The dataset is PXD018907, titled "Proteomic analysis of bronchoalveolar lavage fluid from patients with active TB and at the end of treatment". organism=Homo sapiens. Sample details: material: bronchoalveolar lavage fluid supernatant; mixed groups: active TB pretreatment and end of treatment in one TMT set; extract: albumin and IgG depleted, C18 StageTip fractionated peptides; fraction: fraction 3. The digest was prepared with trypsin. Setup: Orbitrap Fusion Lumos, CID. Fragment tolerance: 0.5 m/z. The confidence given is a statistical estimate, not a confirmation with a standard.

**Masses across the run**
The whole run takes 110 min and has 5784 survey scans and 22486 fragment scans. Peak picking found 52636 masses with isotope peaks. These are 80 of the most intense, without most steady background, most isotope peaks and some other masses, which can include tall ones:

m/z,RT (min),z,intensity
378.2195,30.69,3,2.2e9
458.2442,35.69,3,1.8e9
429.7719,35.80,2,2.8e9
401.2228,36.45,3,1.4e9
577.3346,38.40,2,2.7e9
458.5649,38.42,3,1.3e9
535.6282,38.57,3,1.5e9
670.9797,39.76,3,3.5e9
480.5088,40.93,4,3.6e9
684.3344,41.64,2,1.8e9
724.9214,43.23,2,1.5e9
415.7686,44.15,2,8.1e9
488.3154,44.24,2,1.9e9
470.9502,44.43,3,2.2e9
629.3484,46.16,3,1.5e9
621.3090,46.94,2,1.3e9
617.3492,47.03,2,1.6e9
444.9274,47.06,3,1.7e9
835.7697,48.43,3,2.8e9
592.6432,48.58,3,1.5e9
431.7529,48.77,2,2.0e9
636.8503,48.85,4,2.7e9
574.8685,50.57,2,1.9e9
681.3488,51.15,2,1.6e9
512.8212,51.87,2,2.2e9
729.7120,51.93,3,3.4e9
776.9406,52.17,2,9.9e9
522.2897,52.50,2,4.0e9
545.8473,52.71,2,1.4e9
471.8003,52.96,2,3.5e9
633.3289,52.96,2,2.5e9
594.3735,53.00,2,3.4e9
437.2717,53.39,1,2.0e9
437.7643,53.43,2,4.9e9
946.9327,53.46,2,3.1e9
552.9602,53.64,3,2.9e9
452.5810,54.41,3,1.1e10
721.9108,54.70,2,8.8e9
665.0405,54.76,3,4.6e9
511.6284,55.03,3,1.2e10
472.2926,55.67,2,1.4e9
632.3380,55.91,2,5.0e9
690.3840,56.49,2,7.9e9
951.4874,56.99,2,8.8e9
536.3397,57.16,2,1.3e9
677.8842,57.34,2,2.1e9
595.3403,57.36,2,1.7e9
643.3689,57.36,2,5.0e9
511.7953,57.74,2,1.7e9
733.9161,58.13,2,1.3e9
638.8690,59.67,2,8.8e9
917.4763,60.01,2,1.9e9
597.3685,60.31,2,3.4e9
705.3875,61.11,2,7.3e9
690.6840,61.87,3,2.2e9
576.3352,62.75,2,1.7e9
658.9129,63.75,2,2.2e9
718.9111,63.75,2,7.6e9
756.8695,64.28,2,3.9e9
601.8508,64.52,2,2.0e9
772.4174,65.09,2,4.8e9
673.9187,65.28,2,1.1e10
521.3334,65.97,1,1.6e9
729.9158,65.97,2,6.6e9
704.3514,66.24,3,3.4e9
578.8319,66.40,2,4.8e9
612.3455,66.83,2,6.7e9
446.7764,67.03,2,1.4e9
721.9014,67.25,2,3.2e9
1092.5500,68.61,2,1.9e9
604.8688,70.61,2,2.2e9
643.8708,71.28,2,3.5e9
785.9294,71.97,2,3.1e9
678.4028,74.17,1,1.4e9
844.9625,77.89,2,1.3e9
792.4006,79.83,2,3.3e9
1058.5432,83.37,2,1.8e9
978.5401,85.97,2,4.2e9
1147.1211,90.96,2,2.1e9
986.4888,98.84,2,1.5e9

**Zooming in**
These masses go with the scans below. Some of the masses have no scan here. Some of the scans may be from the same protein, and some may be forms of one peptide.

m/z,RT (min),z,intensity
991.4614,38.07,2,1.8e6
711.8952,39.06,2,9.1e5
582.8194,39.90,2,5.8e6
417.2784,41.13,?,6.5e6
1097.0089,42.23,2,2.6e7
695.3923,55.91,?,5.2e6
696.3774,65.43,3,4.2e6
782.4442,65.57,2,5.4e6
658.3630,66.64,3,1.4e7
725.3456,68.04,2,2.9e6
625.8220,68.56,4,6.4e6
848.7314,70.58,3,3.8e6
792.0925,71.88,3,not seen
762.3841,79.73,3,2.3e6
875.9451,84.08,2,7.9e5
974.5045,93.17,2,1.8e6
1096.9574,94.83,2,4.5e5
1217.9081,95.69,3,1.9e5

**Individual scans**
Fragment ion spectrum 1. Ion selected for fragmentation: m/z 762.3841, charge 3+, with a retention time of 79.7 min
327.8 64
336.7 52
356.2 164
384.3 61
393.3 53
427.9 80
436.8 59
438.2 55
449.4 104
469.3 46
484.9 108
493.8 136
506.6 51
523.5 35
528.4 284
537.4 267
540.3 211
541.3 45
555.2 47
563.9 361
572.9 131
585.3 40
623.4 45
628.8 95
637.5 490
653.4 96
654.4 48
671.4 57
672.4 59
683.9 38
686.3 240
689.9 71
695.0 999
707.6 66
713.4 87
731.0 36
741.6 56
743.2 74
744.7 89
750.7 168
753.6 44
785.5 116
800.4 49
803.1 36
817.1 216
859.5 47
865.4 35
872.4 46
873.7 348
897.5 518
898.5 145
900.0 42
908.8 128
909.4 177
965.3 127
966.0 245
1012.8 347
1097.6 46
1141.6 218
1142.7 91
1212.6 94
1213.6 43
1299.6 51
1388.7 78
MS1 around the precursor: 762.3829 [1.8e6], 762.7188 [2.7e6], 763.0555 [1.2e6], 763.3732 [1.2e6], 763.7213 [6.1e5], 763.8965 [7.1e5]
Fragment ions:
mz,ion
356.2,y3+
469.3,y4+
540.3,y5+
653.4,y6+
800.4,y7+
897.5,y8+
449.4,y8++
1141.6,y10+
1212.6,y11+
1299.6,y12+
707.6,y13++
750.7,y14++
438.2,b2+
585.3,b3+
672.4,b4+
336.7,b4++
785.5,b5+
393.3,b5++
872.4,b6+
436.8,b6++
493.8,b7++
537.4,b8++
572.9,b9++
637.5,b10++
1388.7,b11+
695.0,b11++
817.1,b13++
873.7,b14++
909.4,b15++
966.0,b16++
713.4,b18+++
484.9,b7-H2O++
563.9,b9-H2O++
900.0,b15-H2O++
628.8,b10-NH3++ or b10-H2O++
541.3,y5+ isotope
898.5,y8+ isotope
1142.7,y10+ isotope
1213.6,y11+ isotope
Candidate peptides: {"[TMT6plex]-AHFSISNSAEDPFIAIHAE": "99%"}

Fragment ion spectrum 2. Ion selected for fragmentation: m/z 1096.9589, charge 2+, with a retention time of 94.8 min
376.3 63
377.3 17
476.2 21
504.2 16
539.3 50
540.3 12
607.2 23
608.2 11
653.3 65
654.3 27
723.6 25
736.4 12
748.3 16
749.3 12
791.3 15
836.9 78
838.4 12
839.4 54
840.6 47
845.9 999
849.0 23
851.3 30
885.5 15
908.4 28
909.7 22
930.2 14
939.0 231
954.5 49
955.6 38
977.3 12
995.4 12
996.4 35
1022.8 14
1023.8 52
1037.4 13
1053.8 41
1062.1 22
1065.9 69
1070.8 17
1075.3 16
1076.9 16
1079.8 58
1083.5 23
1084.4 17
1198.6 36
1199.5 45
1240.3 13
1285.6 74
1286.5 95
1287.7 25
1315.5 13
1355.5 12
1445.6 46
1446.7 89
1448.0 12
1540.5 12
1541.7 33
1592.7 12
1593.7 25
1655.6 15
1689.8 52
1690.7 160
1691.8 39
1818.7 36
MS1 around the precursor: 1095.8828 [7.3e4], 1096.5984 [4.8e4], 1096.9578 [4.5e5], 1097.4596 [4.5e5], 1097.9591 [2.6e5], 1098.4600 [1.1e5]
Fragment ions:
mz,ion
376.3,y1+
539.3,y2+
653.3,y3+
839.4,y4+
954.5,y5+
1083.5,y6+
1198.6,y7+
1285.6,y8+
1445.6,y9+
723.6,y9++
1689.8,y11+
845.9,y11++
504.2,b4+
748.3,b6+
908.4,b7+
995.4,b8+
1540.5,b12+
977.3,b8-H2O+
476.2,a4+
377.3,y1+ isotope
540.3,y2+ isotope
654.3,y3+ isotope
955.6,y5+ isotope
1084.4,y6+ isotope
Candidate peptides: {"DSDWPFC[Carbamidomethyl]SDEDWNYK[TMT6plex]": "99%"}

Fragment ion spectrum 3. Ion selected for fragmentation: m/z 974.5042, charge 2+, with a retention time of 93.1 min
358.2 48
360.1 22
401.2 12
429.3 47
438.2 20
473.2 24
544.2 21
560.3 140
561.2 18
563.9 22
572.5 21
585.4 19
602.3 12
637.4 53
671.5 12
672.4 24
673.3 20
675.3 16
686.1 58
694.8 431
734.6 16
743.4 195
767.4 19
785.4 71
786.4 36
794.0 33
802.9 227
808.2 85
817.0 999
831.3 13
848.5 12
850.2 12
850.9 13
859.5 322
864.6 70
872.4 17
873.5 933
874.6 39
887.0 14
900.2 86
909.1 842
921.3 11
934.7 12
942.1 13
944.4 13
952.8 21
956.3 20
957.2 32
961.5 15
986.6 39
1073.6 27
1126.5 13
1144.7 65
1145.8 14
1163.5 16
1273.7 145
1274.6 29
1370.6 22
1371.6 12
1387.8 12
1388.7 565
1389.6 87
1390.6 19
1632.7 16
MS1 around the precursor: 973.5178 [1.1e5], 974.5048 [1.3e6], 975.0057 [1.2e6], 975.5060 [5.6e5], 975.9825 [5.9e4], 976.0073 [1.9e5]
Against scan 1, this peptide measures about 337.14 Da lighter. Recurring here: that scan's b4+, b5+, b10++, b11+, b11++, b13++, b14++ and b15++. Shifted by that mass: that scan's y8+ to 560.3 (y5+ here).
Fragment ions:
mz,ion
560.3,y5+
585.4,b3+
672.4,b4+
785.4,b5+
986.6,b7+
1073.6,b8+
1144.7,b9+
1273.7,b10+
637.4,b10++
1388.7,b11+
694.8,b11++
743.4,b12++
817.0,b13++
873.5,b14++
909.1,b15++
1370.6,b11-H2O+
808.2,b13-H2O++
900.2,b15-H2O++
561.2,y5+ isotope
1145.8,b9+ isotope
1274.6,b10+ isotope
1389.6,b11+ isotope
Candidate peptides: {"[TMT6plex]-AHFSISNSAEDPFIAI": "99%"}

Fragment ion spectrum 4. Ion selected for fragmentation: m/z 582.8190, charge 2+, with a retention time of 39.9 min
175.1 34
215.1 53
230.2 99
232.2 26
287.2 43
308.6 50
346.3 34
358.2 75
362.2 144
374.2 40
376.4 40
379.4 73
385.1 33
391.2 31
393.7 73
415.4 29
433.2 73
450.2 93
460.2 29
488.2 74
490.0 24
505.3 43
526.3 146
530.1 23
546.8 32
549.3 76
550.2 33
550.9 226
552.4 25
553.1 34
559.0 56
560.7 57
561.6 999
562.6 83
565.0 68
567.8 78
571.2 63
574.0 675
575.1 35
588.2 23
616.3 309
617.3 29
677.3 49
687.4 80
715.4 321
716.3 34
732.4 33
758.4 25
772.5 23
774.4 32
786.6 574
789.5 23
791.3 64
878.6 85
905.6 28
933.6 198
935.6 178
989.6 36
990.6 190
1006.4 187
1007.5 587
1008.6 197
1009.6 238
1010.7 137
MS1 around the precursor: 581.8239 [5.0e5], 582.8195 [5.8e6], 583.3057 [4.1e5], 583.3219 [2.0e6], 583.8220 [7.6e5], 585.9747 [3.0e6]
Fragment ions:
mz,ion
175.1,y1+
232.2,y2+
450.2,y4+
549.3,y5+
677.3,y6+
791.3,y7+
878.6,y8+
287.2,b1+
374.2,b2+
488.2,b3+
616.3,b4+
715.4,b5+
786.6,b6+
933.6,b7+
990.6,b8+
215.1,y2-NH3+
362.2,y3-NH3+
433.2,y4-NH3+
774.4,y7-NH3+
346.3,a2+
460.2,a3+
687.4,a5+
758.4,a6+
574.0,parent-H2O++
550.2,y5+ isotope
617.3,b4+ isotope
716.3,b5+ isotope
Candidate peptides: {"[TMT6plex]-GSNQVAFGR": "99%"}

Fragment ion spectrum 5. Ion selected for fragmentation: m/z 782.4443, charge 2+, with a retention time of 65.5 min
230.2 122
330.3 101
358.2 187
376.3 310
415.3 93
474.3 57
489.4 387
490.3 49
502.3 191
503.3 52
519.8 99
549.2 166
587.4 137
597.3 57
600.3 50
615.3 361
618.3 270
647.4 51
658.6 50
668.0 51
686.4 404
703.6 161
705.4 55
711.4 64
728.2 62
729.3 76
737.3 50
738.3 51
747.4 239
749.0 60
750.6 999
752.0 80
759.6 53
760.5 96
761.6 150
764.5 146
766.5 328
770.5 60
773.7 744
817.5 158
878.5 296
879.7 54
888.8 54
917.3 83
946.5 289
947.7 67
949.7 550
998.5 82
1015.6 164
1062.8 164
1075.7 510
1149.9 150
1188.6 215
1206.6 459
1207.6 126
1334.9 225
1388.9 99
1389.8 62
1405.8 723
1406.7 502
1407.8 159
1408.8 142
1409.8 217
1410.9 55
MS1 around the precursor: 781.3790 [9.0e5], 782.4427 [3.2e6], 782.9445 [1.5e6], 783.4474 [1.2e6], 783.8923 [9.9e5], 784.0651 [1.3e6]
Fragment ions:
mz,ion
376.3,y1+
489.4,y2+
618.3,y3+
747.4,y4+
878.5,y5+
949.7,y6+
1206.6,y9+
358.2,b1+
415.3,b2+
502.3,b3+
615.3,b4+
686.4,b5+
817.5,b6+
946.5,b7+
1188.6,b9+
597.3,b4-H2O+
330.3,a1+
474.3,a3+
587.4,a4+
773.7,parent-H2O++
490.3,y2+ isotope
503.3,b3+ isotope
1207.6,y9+ isotope
Candidate peptides: {"[TMT6plex]-QGSLAMEELK[TMT6plex]": "99%"}

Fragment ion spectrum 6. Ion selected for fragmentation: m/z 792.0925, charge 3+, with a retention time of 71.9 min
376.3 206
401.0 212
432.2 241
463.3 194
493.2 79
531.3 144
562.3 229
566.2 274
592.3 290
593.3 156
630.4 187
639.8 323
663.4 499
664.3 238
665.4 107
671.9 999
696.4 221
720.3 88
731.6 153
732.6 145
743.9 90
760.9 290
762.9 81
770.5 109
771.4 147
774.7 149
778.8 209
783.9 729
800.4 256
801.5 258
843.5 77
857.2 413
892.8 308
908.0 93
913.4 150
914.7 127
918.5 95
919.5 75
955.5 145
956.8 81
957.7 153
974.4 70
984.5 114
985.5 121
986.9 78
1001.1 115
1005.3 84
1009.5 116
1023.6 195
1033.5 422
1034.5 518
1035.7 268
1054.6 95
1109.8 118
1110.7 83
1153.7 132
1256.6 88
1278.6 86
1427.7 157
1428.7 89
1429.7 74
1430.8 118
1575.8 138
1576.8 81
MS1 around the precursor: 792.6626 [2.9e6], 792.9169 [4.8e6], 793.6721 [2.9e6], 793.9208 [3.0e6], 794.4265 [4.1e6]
Fragment ions:
mz,ion
376.3,y1+
463.3,y2+
592.3,y3+
663.4,y4+
800.4,y5+
913.4,y6+
984.5,y7+
493.2,y7++
671.9,y10++
918.5,b7+
1033.5,b8+
639.8,b10++
696.4,b11++
731.6,b12++
956.8,b16++
771.4,b6-H2O+
630.4,b10-H2O++
664.3,y4+ isotope
Candidate peptides: {"[TMT6plex]-SISNSAEDPFIAIHAESK[TMT6plex]": "99%"}

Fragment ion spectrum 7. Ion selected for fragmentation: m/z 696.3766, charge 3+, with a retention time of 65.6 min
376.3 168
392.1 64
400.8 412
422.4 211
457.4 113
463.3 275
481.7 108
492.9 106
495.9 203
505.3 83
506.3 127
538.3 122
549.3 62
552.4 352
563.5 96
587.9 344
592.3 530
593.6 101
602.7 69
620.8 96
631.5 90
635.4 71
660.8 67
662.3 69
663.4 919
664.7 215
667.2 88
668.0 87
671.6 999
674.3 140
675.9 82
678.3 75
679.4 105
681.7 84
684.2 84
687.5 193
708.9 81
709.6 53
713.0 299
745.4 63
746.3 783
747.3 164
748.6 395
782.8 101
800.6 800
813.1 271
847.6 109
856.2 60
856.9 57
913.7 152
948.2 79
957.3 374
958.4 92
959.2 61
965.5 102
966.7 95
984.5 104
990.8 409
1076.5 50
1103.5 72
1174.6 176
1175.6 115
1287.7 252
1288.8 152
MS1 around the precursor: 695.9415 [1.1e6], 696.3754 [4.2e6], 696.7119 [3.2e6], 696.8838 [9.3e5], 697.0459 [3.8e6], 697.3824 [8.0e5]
Compared with scan 6, the neutral mass is about 287.15 Da lighter. Recurring here: that scan's y1+, y2+, y3+, y4+, y5+, y7+, y7++ and y10++. Shifted by that mass, divided by the ion's charge: scan 6's b7+ to 631.5 (b4+ here), b8+ to 746.3 (b5+ here), b10++ to 495.9 (b7++ here), b11++ to 552.4 (b8++ here), b12++ to 587.9 (b9++ here).
Fragment ions:
mz,ion
376.3,y1+
463.3,y2+
592.3,y3+
663.4,y4+
800.6,y5+
400.8,y5++
457.4,y6++
984.5,y7+
492.9,y7++
549.3,y8++
671.6,y10++
631.5,b4+
746.3,b5+
422.4,b6++
495.9,b7++
1103.5,b8+
552.4,b8++
1174.6,b9+
587.9,b9++
1287.7,b10+
713.0,b11++
748.6,b12++
813.1,b13++
856.9,b14++
662.3,y10-H2O++
635.4,b10-H2O++
847.6,b14-H2O++
747.3,b5+ isotope
1175.6,b9+ isotope
1288.8,b10+ isotope
Candidate peptides: {"[TMT6plex]-NSAEDPFIAIHAESK[TMT6plex]": "99%"}

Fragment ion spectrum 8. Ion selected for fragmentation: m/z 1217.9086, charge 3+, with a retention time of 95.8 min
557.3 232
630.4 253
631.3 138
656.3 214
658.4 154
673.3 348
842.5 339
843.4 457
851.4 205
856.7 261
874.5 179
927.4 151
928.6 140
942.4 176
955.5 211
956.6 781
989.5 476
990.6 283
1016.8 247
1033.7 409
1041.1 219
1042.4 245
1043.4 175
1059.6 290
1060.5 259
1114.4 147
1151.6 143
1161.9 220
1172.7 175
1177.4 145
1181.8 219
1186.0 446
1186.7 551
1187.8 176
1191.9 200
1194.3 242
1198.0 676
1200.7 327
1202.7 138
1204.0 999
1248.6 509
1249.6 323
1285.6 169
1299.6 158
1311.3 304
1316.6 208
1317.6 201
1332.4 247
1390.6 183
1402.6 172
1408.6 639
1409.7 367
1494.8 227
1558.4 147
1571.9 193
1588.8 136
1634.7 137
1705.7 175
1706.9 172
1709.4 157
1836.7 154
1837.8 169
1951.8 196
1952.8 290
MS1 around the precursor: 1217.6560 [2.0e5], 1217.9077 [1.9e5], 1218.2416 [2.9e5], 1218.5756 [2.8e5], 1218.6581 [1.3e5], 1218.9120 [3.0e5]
Fragment ions:
mz,ion
673.3,y5+
1059.6,y9+
1172.7,y10+
1316.6,y12+
851.4,y16++
1202.7,y22++
1332.4,y25++
557.3,b3+
658.4,b4+
874.5,b6+
989.5,b7+
1248.6,b10+
1408.6,b11+
1634.7,b13+
1705.7,b14+
1836.7,b15+
1951.8,b16+
656.3,y5-NH3+
1299.6,y12-NH3+
1588.8,y30-H2O++
1390.6,b11-H2O+
630.4,a4+
990.6,b7+ isotope
1249.6,b10+ isotope
1317.6,y12+ isotope
1409.7,b11+ isotope
1706.9,b14+ isotope
1837.8,b15+ isotope
1952.8,b16+ isotope
Candidate peptides: {"[TMT6plex]-EVVTSEDGSDC[Carbamidomethyl]PEAMDLGTLSGIGTLDGFR[Deamidated]HR": "35%"}

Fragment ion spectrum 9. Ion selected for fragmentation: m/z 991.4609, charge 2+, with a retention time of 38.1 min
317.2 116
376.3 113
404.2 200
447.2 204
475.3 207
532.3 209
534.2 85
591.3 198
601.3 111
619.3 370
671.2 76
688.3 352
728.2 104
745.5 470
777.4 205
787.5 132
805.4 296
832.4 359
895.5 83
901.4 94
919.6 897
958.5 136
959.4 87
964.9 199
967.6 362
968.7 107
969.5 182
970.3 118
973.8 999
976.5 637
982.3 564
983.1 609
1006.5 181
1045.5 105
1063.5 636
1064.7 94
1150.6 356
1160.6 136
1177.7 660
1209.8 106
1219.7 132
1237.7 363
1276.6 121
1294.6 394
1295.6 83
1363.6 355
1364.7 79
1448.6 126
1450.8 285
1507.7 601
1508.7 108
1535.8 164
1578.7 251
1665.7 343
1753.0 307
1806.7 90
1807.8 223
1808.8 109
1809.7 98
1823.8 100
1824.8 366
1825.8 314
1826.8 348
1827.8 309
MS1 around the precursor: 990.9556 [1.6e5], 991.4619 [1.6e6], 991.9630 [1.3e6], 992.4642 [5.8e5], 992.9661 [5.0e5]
Fragment ions:
mz,ion
447.2,y4+
534.2,y5+
591.3,y6+
688.3,y7+
745.5,y8+
832.4,y9+
976.5,y11+
1063.5,y12+
1177.7,y13+
1363.6,y14+
1450.8,y15+
1507.7,y16+
1578.7,y17+
1665.7,y18+
317.2,b1+
404.2,b2+
475.3,b3+
532.3,b4+
619.3,b5+
805.4,b6+
1006.5,b8+
1150.6,b10+
1237.7,b11+
1294.6,b12+
1448.6,b14+
1535.8,b15+
1807.8,b18+
671.2,y7-NH3+
728.2,y8-NH3+
958.5,y11-H2O+
1160.6,y13-NH3+
601.3,b5-H2O+
787.5,b6-H2O+
1219.7,b11-H2O+
1276.6,b12-H2O+
376.3,a2+
777.4,a6+
901.4,b7-H2O+ or y10-H2O+
919.6,y10+ or b7+
1045.5,b9-H2O+ or y12-H2O+
982.3,parent-H2O++
959.4,y11-H2O+ isotope
1064.7,y12+ isotope
1295.6,b12+ isotope
1364.7,y14+ isotope
1508.7,y16+ isotope
1808.8,b18+ isotope
Candidate peptides: {"[TMT6plex]-SSAGSWNSGSSGPGSTGNR": "99%"}

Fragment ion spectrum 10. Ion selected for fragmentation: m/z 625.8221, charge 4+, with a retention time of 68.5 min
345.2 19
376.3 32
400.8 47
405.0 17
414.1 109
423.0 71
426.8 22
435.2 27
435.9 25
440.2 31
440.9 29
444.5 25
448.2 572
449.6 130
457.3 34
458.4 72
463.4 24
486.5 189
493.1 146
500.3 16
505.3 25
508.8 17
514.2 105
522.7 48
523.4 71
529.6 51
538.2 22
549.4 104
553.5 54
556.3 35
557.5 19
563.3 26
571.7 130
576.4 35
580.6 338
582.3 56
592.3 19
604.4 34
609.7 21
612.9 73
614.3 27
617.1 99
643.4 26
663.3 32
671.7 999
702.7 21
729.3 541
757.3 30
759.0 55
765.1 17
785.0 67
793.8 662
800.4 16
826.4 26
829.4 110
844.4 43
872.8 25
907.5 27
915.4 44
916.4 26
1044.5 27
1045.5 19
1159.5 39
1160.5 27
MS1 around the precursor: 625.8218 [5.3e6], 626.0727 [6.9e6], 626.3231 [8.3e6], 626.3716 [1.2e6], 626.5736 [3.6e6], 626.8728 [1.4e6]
Against scan 6, the neutral mass is about 126.00 Da heavier. Shared peaks include scan 6's y1+, y2+, y3+, y7++ and y10++. Moved by the same mass: scan 6's b7+ to 1044.5 (b10+ here), b8+ to 1159.5 (b11+ here).
Fragment ions:
mz,ion
376.3,y1+
463.4,y2+
592.3,y3+
493.1,y7++
549.4,y8++
671.7,y10++
448.2,y10+++
729.3,y11++
486.5,y11+++
793.8,y12++
829.4,y13++
556.3,b5+
643.4,b6+
757.3,b7+
844.4,b8+
915.4,b9+
1044.5,b10+
1159.5,b11+
580.6,b11++
826.4,b8-H2O+
514.2,b10-NH3++ or b10-H2O++
571.7,b11-H2O++ or b11-NH3++
916.4,b9+ isotope
1045.5,b10+ isotope
1160.5,b11+ isotope
Candidate peptides: {"AHFSISNSAEDPFIAIHAESK[TMT6plex]": "99%"}

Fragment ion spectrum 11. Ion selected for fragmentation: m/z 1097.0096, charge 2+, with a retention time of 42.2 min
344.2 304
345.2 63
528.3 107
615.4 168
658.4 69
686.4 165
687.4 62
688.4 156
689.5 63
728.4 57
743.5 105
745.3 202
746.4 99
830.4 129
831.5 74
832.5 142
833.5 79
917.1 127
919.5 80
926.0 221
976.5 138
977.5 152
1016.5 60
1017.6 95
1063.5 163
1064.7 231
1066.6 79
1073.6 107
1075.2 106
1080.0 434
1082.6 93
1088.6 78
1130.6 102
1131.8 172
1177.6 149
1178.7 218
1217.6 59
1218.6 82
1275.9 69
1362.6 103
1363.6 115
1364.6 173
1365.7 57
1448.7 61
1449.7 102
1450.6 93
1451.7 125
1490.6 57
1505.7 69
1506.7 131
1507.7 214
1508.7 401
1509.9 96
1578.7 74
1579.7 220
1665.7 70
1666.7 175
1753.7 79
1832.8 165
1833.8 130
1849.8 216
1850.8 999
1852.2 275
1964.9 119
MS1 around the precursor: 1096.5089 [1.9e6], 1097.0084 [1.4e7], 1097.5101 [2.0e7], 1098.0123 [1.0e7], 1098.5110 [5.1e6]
Relative to scan 9, this peptide measures about 211.10 Da heavier. The peaks in common include that scan's y11+, y12+, y13+, y14+, y15+, y16+, y17+ and y18+. Shifted by that mass: that scan's b1+ to 528.3 (b3+ here), b2+ to 615.4 (b4+ here), b3+ to 686.4 (b5+ here), b4+ to 743.5 (b6+ here), b5+ to 830.4 (b7+ here).
Fragment ions:
mz,ion
688.4,y7+
745.3,y8+
832.5,y9+
919.5,y10+
976.5,y11+
1063.5,y12+
1177.6,y13+
1363.6,y14+
1450.6,y15+
1507.7,y16+
1578.7,y17+
1665.7,y18+
1849.8,y20+
344.2,b1+
528.3,b3+
615.4,b4+
686.4,b5+
743.5,b6+
830.4,b7+
1016.5,b8+
1130.6,b9+
1217.6,b10+
1448.7,b13+
1505.7,b14+
728.4,y8-NH3+
1490.6,y16-NH3+
1832.8,y20-NH3+
658.4,a5+
687.4,b5+ isotope
689.5,y7+ isotope
746.4,y8+ isotope
831.5,b7+ isotope
1833.8,y20-NH3+ isotope
Candidate peptides: {"[TMT6plex]-NPSSAGSWNSGSSGPGSTGNR": "99%"}

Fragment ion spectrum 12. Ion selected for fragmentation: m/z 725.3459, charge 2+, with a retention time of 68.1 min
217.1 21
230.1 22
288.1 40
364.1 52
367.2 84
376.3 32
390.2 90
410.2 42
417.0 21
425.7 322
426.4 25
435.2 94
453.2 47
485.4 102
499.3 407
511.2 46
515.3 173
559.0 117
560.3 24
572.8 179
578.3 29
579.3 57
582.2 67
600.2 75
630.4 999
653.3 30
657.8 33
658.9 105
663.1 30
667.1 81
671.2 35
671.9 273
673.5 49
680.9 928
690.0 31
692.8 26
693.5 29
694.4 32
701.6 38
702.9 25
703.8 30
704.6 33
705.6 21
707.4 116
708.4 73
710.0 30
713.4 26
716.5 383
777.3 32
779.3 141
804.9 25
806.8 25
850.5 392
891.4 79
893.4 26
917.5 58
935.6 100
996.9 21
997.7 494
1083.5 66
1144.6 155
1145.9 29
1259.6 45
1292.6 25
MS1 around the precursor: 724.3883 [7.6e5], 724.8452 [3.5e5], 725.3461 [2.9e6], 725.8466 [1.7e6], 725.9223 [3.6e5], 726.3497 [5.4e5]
Fragment ions:
mz,ion
453.2,y4+
600.2,y5+
671.2,y6+
1083.5,y10+
367.2,b1+
579.3,b3+
779.3,b5+
390.2,b5++
850.5,b6+
425.7,b6++
997.7,b7+
499.3,b7++
1144.6,b8+
572.8,b8++
1259.6,b9+
630.4,b9++
680.9,b10++
288.1,y3-H2O+
435.2,y4-H2O+
582.2,y5-H2O+
653.3,y6-H2O+
671.9,b10-H2O++
716.5,parent-H2O++
Candidate peptides: {"[TMT6plex]-HPDEAAFFDTA": "99%"}

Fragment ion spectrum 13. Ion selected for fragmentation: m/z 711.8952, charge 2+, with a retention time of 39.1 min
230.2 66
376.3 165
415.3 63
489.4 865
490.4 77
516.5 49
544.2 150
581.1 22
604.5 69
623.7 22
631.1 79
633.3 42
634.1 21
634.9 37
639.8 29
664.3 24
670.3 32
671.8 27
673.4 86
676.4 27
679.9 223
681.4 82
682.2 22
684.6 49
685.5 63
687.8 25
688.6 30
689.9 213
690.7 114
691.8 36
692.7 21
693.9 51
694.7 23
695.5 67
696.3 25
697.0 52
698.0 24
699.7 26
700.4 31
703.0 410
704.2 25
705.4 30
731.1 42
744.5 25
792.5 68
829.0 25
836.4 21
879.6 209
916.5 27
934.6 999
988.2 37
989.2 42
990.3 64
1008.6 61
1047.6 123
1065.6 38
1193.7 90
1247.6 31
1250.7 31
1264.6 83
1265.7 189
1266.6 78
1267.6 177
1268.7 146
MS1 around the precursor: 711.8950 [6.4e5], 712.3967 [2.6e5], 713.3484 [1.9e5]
Fragment ions:
mz,ion
376.3,y1+
489.4,y2+
604.5,y3+
705.4,y4+
792.5,y5+
879.6,y6+
1008.6,y7+
415.3,b2+
544.2,b3+
934.6,b7+
1047.6,b8+
700.4,b5-H2O+
916.5,b7-H2O+
703.0,parent-H2O++
490.4,y2+ isotope
Candidate peptides: {"[TMT6plex]-GQESSTDIK[TMT6plex]": "99%"}

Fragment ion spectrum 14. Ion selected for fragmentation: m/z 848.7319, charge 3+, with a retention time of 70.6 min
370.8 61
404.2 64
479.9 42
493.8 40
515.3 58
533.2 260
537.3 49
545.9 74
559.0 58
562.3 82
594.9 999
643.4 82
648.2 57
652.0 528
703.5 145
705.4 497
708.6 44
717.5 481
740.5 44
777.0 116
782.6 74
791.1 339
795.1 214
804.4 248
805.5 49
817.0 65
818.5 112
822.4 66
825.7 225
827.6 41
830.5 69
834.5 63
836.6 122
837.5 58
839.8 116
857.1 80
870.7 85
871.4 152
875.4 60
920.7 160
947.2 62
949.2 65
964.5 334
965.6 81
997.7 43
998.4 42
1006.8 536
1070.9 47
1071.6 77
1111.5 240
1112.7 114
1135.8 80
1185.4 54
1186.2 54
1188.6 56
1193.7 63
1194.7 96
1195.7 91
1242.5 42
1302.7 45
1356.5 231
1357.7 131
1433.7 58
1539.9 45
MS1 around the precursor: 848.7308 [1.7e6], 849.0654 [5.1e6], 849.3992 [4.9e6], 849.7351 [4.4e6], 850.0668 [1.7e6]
Fragment ions:
mz,ion
404.2,y3+
533.2,y4+
648.2,y5+
705.4,y6+
804.4,y7+
964.5,y8+
1111.5,y9+
1242.5,y10+
1356.5,y11+
740.5,b4+
370.8,b4++
839.8,b5+
493.8,b6++
537.3,b7++
1188.6,b8+
594.9,b8++
1302.7,b9+
652.0,b9++
1433.7,b10+
717.5,b10++
791.1,b11++
871.4,b12++
920.7,b13++
949.2,b14++
1006.8,b15++
515.3,y4-H2O+
997.7,b15-H2O++
805.5,y7+ isotope
965.6,y8+ isotope
1112.7,y9+ isotope
1357.7,y11+ isotope
Candidate peptides: {"[TMT6plex]-QRPEVFSDNMFC[Carbamidomethyl]VGDETQR": "99%"}

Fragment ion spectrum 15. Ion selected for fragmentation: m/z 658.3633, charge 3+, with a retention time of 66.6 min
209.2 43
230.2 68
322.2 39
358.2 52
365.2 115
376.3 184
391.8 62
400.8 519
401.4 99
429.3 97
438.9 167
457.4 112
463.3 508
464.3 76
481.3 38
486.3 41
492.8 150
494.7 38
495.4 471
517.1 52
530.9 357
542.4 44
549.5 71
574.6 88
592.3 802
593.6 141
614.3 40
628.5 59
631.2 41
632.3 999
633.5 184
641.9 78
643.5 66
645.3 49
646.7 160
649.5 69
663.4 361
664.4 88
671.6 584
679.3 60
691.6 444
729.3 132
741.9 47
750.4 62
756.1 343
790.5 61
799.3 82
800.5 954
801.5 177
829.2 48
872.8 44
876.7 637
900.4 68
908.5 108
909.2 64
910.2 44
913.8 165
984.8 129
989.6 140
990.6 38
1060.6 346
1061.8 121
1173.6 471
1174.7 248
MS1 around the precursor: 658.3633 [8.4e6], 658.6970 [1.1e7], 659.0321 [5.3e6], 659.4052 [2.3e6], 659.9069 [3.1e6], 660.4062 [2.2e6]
Against scan 7, the neutral mass is about 114.04 Da lighter. Shared peaks include that scan's y3+, y4+, y5+, y5++, y6++, y7++, y8++ and y10++. Shifted by that mass, divided by the ion's charge: that scan's b5+ to 632.3 (b4+ here), b6++ to 365.2 (b5++ here), b7++ to 438.9 (b6++ here), b8+ to 989.6 (b7+ here), b8++ to 495.4 (b7++ here).
Fragment ions:
mz,ion
376.3,y1+
463.3,y2+
592.3,y3+
663.4,y4+
800.5,y5+
400.8,y5++
457.4,y6++
492.8,y7++
549.5,y8++
671.6,y10++
829.2,y13++
632.3,b4+
729.3,b5+
365.2,b5++
438.9,b6++
989.6,b7+
495.4,b7++
1060.6,b8+
530.9,b8++
1173.6,b9+
691.6,b11++
756.1,b12++
799.3,b13++
358.2,y1-H2O+
645.3,y4-H2O+
790.5,b13-H2O++
464.3,y2+ isotope
633.5,b4+ isotope
664.4,y4+ isotope
801.5,y5+ isotope
990.6,b7+ isotope
1061.8,b8+ isotope
1174.7,b9+ isotope
Candidate peptides: {"[TMT6plex]-SAEDPFIAIHAESK[TMT6plex]": "99%"}

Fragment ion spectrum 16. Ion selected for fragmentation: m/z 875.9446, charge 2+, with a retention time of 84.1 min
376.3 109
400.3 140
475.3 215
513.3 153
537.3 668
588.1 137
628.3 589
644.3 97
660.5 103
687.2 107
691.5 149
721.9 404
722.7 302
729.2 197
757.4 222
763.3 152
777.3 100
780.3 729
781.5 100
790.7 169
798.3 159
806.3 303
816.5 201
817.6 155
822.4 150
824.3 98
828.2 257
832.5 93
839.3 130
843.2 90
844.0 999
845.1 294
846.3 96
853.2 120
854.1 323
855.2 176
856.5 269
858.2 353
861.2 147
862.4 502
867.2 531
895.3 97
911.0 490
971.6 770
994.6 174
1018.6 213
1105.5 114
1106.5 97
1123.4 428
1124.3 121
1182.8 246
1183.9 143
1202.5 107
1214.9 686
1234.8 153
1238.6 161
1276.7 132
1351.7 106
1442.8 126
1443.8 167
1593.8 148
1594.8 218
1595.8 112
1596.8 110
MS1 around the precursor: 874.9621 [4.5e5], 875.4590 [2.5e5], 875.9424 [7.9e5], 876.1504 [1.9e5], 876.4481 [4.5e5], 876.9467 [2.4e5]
Fragment ions:
mz,ion
537.3,y4+
780.3,y6+
895.3,y7+
1123.4,y9+
1238.6,y10+
1351.7,y11+
400.3,b2+
513.3,b3+
628.3,b4+
757.4,b5+
856.5,b6+
971.6,b7+
763.3,y6-NH3+
867.2,parent-H2O++
781.5,y6+ isotope
1124.3,y9+ isotope
Candidate peptides: {"[TMT6plex]-GLIDEVN[Deamidated]QDFTNR": "99%"}

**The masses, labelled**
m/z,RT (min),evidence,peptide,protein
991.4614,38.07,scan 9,[TMT6plex]-SSAGSWNSGSSGPGSTGNR,FGA
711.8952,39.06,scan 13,[TMT6plex]-GQESSTDIK[TMT6plex],C1RL
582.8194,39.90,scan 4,[TMT6plex]-GSNQVAFGR,AMY1A (or a close relative)
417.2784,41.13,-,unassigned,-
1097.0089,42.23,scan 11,[TMT6plex]-NPSSAGSWNSGSSGPGSTGNR,FGA
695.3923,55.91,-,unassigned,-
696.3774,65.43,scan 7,[TMT6plex]-NSAEDPFIAIHAESK[TMT6plex],AMY1A (or a close relative)
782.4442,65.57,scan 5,[TMT6plex]-QGSLAMEELK[TMT6plex],SPN
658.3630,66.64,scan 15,[TMT6plex]-SAEDPFIAIHAESK[TMT6plex],AMY1A (or a close relative)
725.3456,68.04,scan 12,[TMT6plex]-HPDEAAFFDTA,FGA
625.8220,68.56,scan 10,AHFSISNSAEDPFIAIHAESK[TMT6plex],AMY1A (or a close relative)
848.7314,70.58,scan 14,[TMT6plex]-QRPEVFSDNMFC[Carbamidomethyl]VGDETQR,C1RL
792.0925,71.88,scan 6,[TMT6plex]-SISNSAEDPFIAIHAESK[TMT6plex],AMY1A (or a close relative)
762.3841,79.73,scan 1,[TMT6plex]-AHFSISNSAEDPFIAIHAE,AMY1A (or a close relative)
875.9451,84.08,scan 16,[TMT6plex]-GLIDEVN[Deamidated]QDFTNR,FGA
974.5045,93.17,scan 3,[TMT6plex]-AHFSISNSAEDPFIAI,AMY1A (or a close relative)
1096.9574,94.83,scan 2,DSDWPFC[Carbamidomethyl]SDEDWNYK[TMT6plex],FGA
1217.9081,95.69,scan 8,[TMT6plex]-EVVTSEDGSDC[Carbamidomethyl]PEAMDLGTLSGIGTLDGFR[Deamidated]HR (only a guess),"FGA, if the peptide is right"

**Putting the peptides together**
- Scans 1, 3, 4, 6, 7, 10 and 15: 7 peptides of Alpha-amylase 1A (AMY1A, P0DUB6). These scans cover residues 428-436 and 490-510 of its 511 residues. Each could also come from a close relative.
- Scans 2, 9, 11, 12 and 16: 5 peptides of Fibrinogen alpha chain (FGA, P02671). These scans cover residues 49-63, 72-84, 288-308 and 513-523 of its 866 residues. Scan 8 may belong here too.
- Scans 13 and 14: 2 peptides of Complement C1r subcomponent-like protein (C1RL, Q9NZP8). These scans cover residues 64-72 and 410-428 of its 487 residues.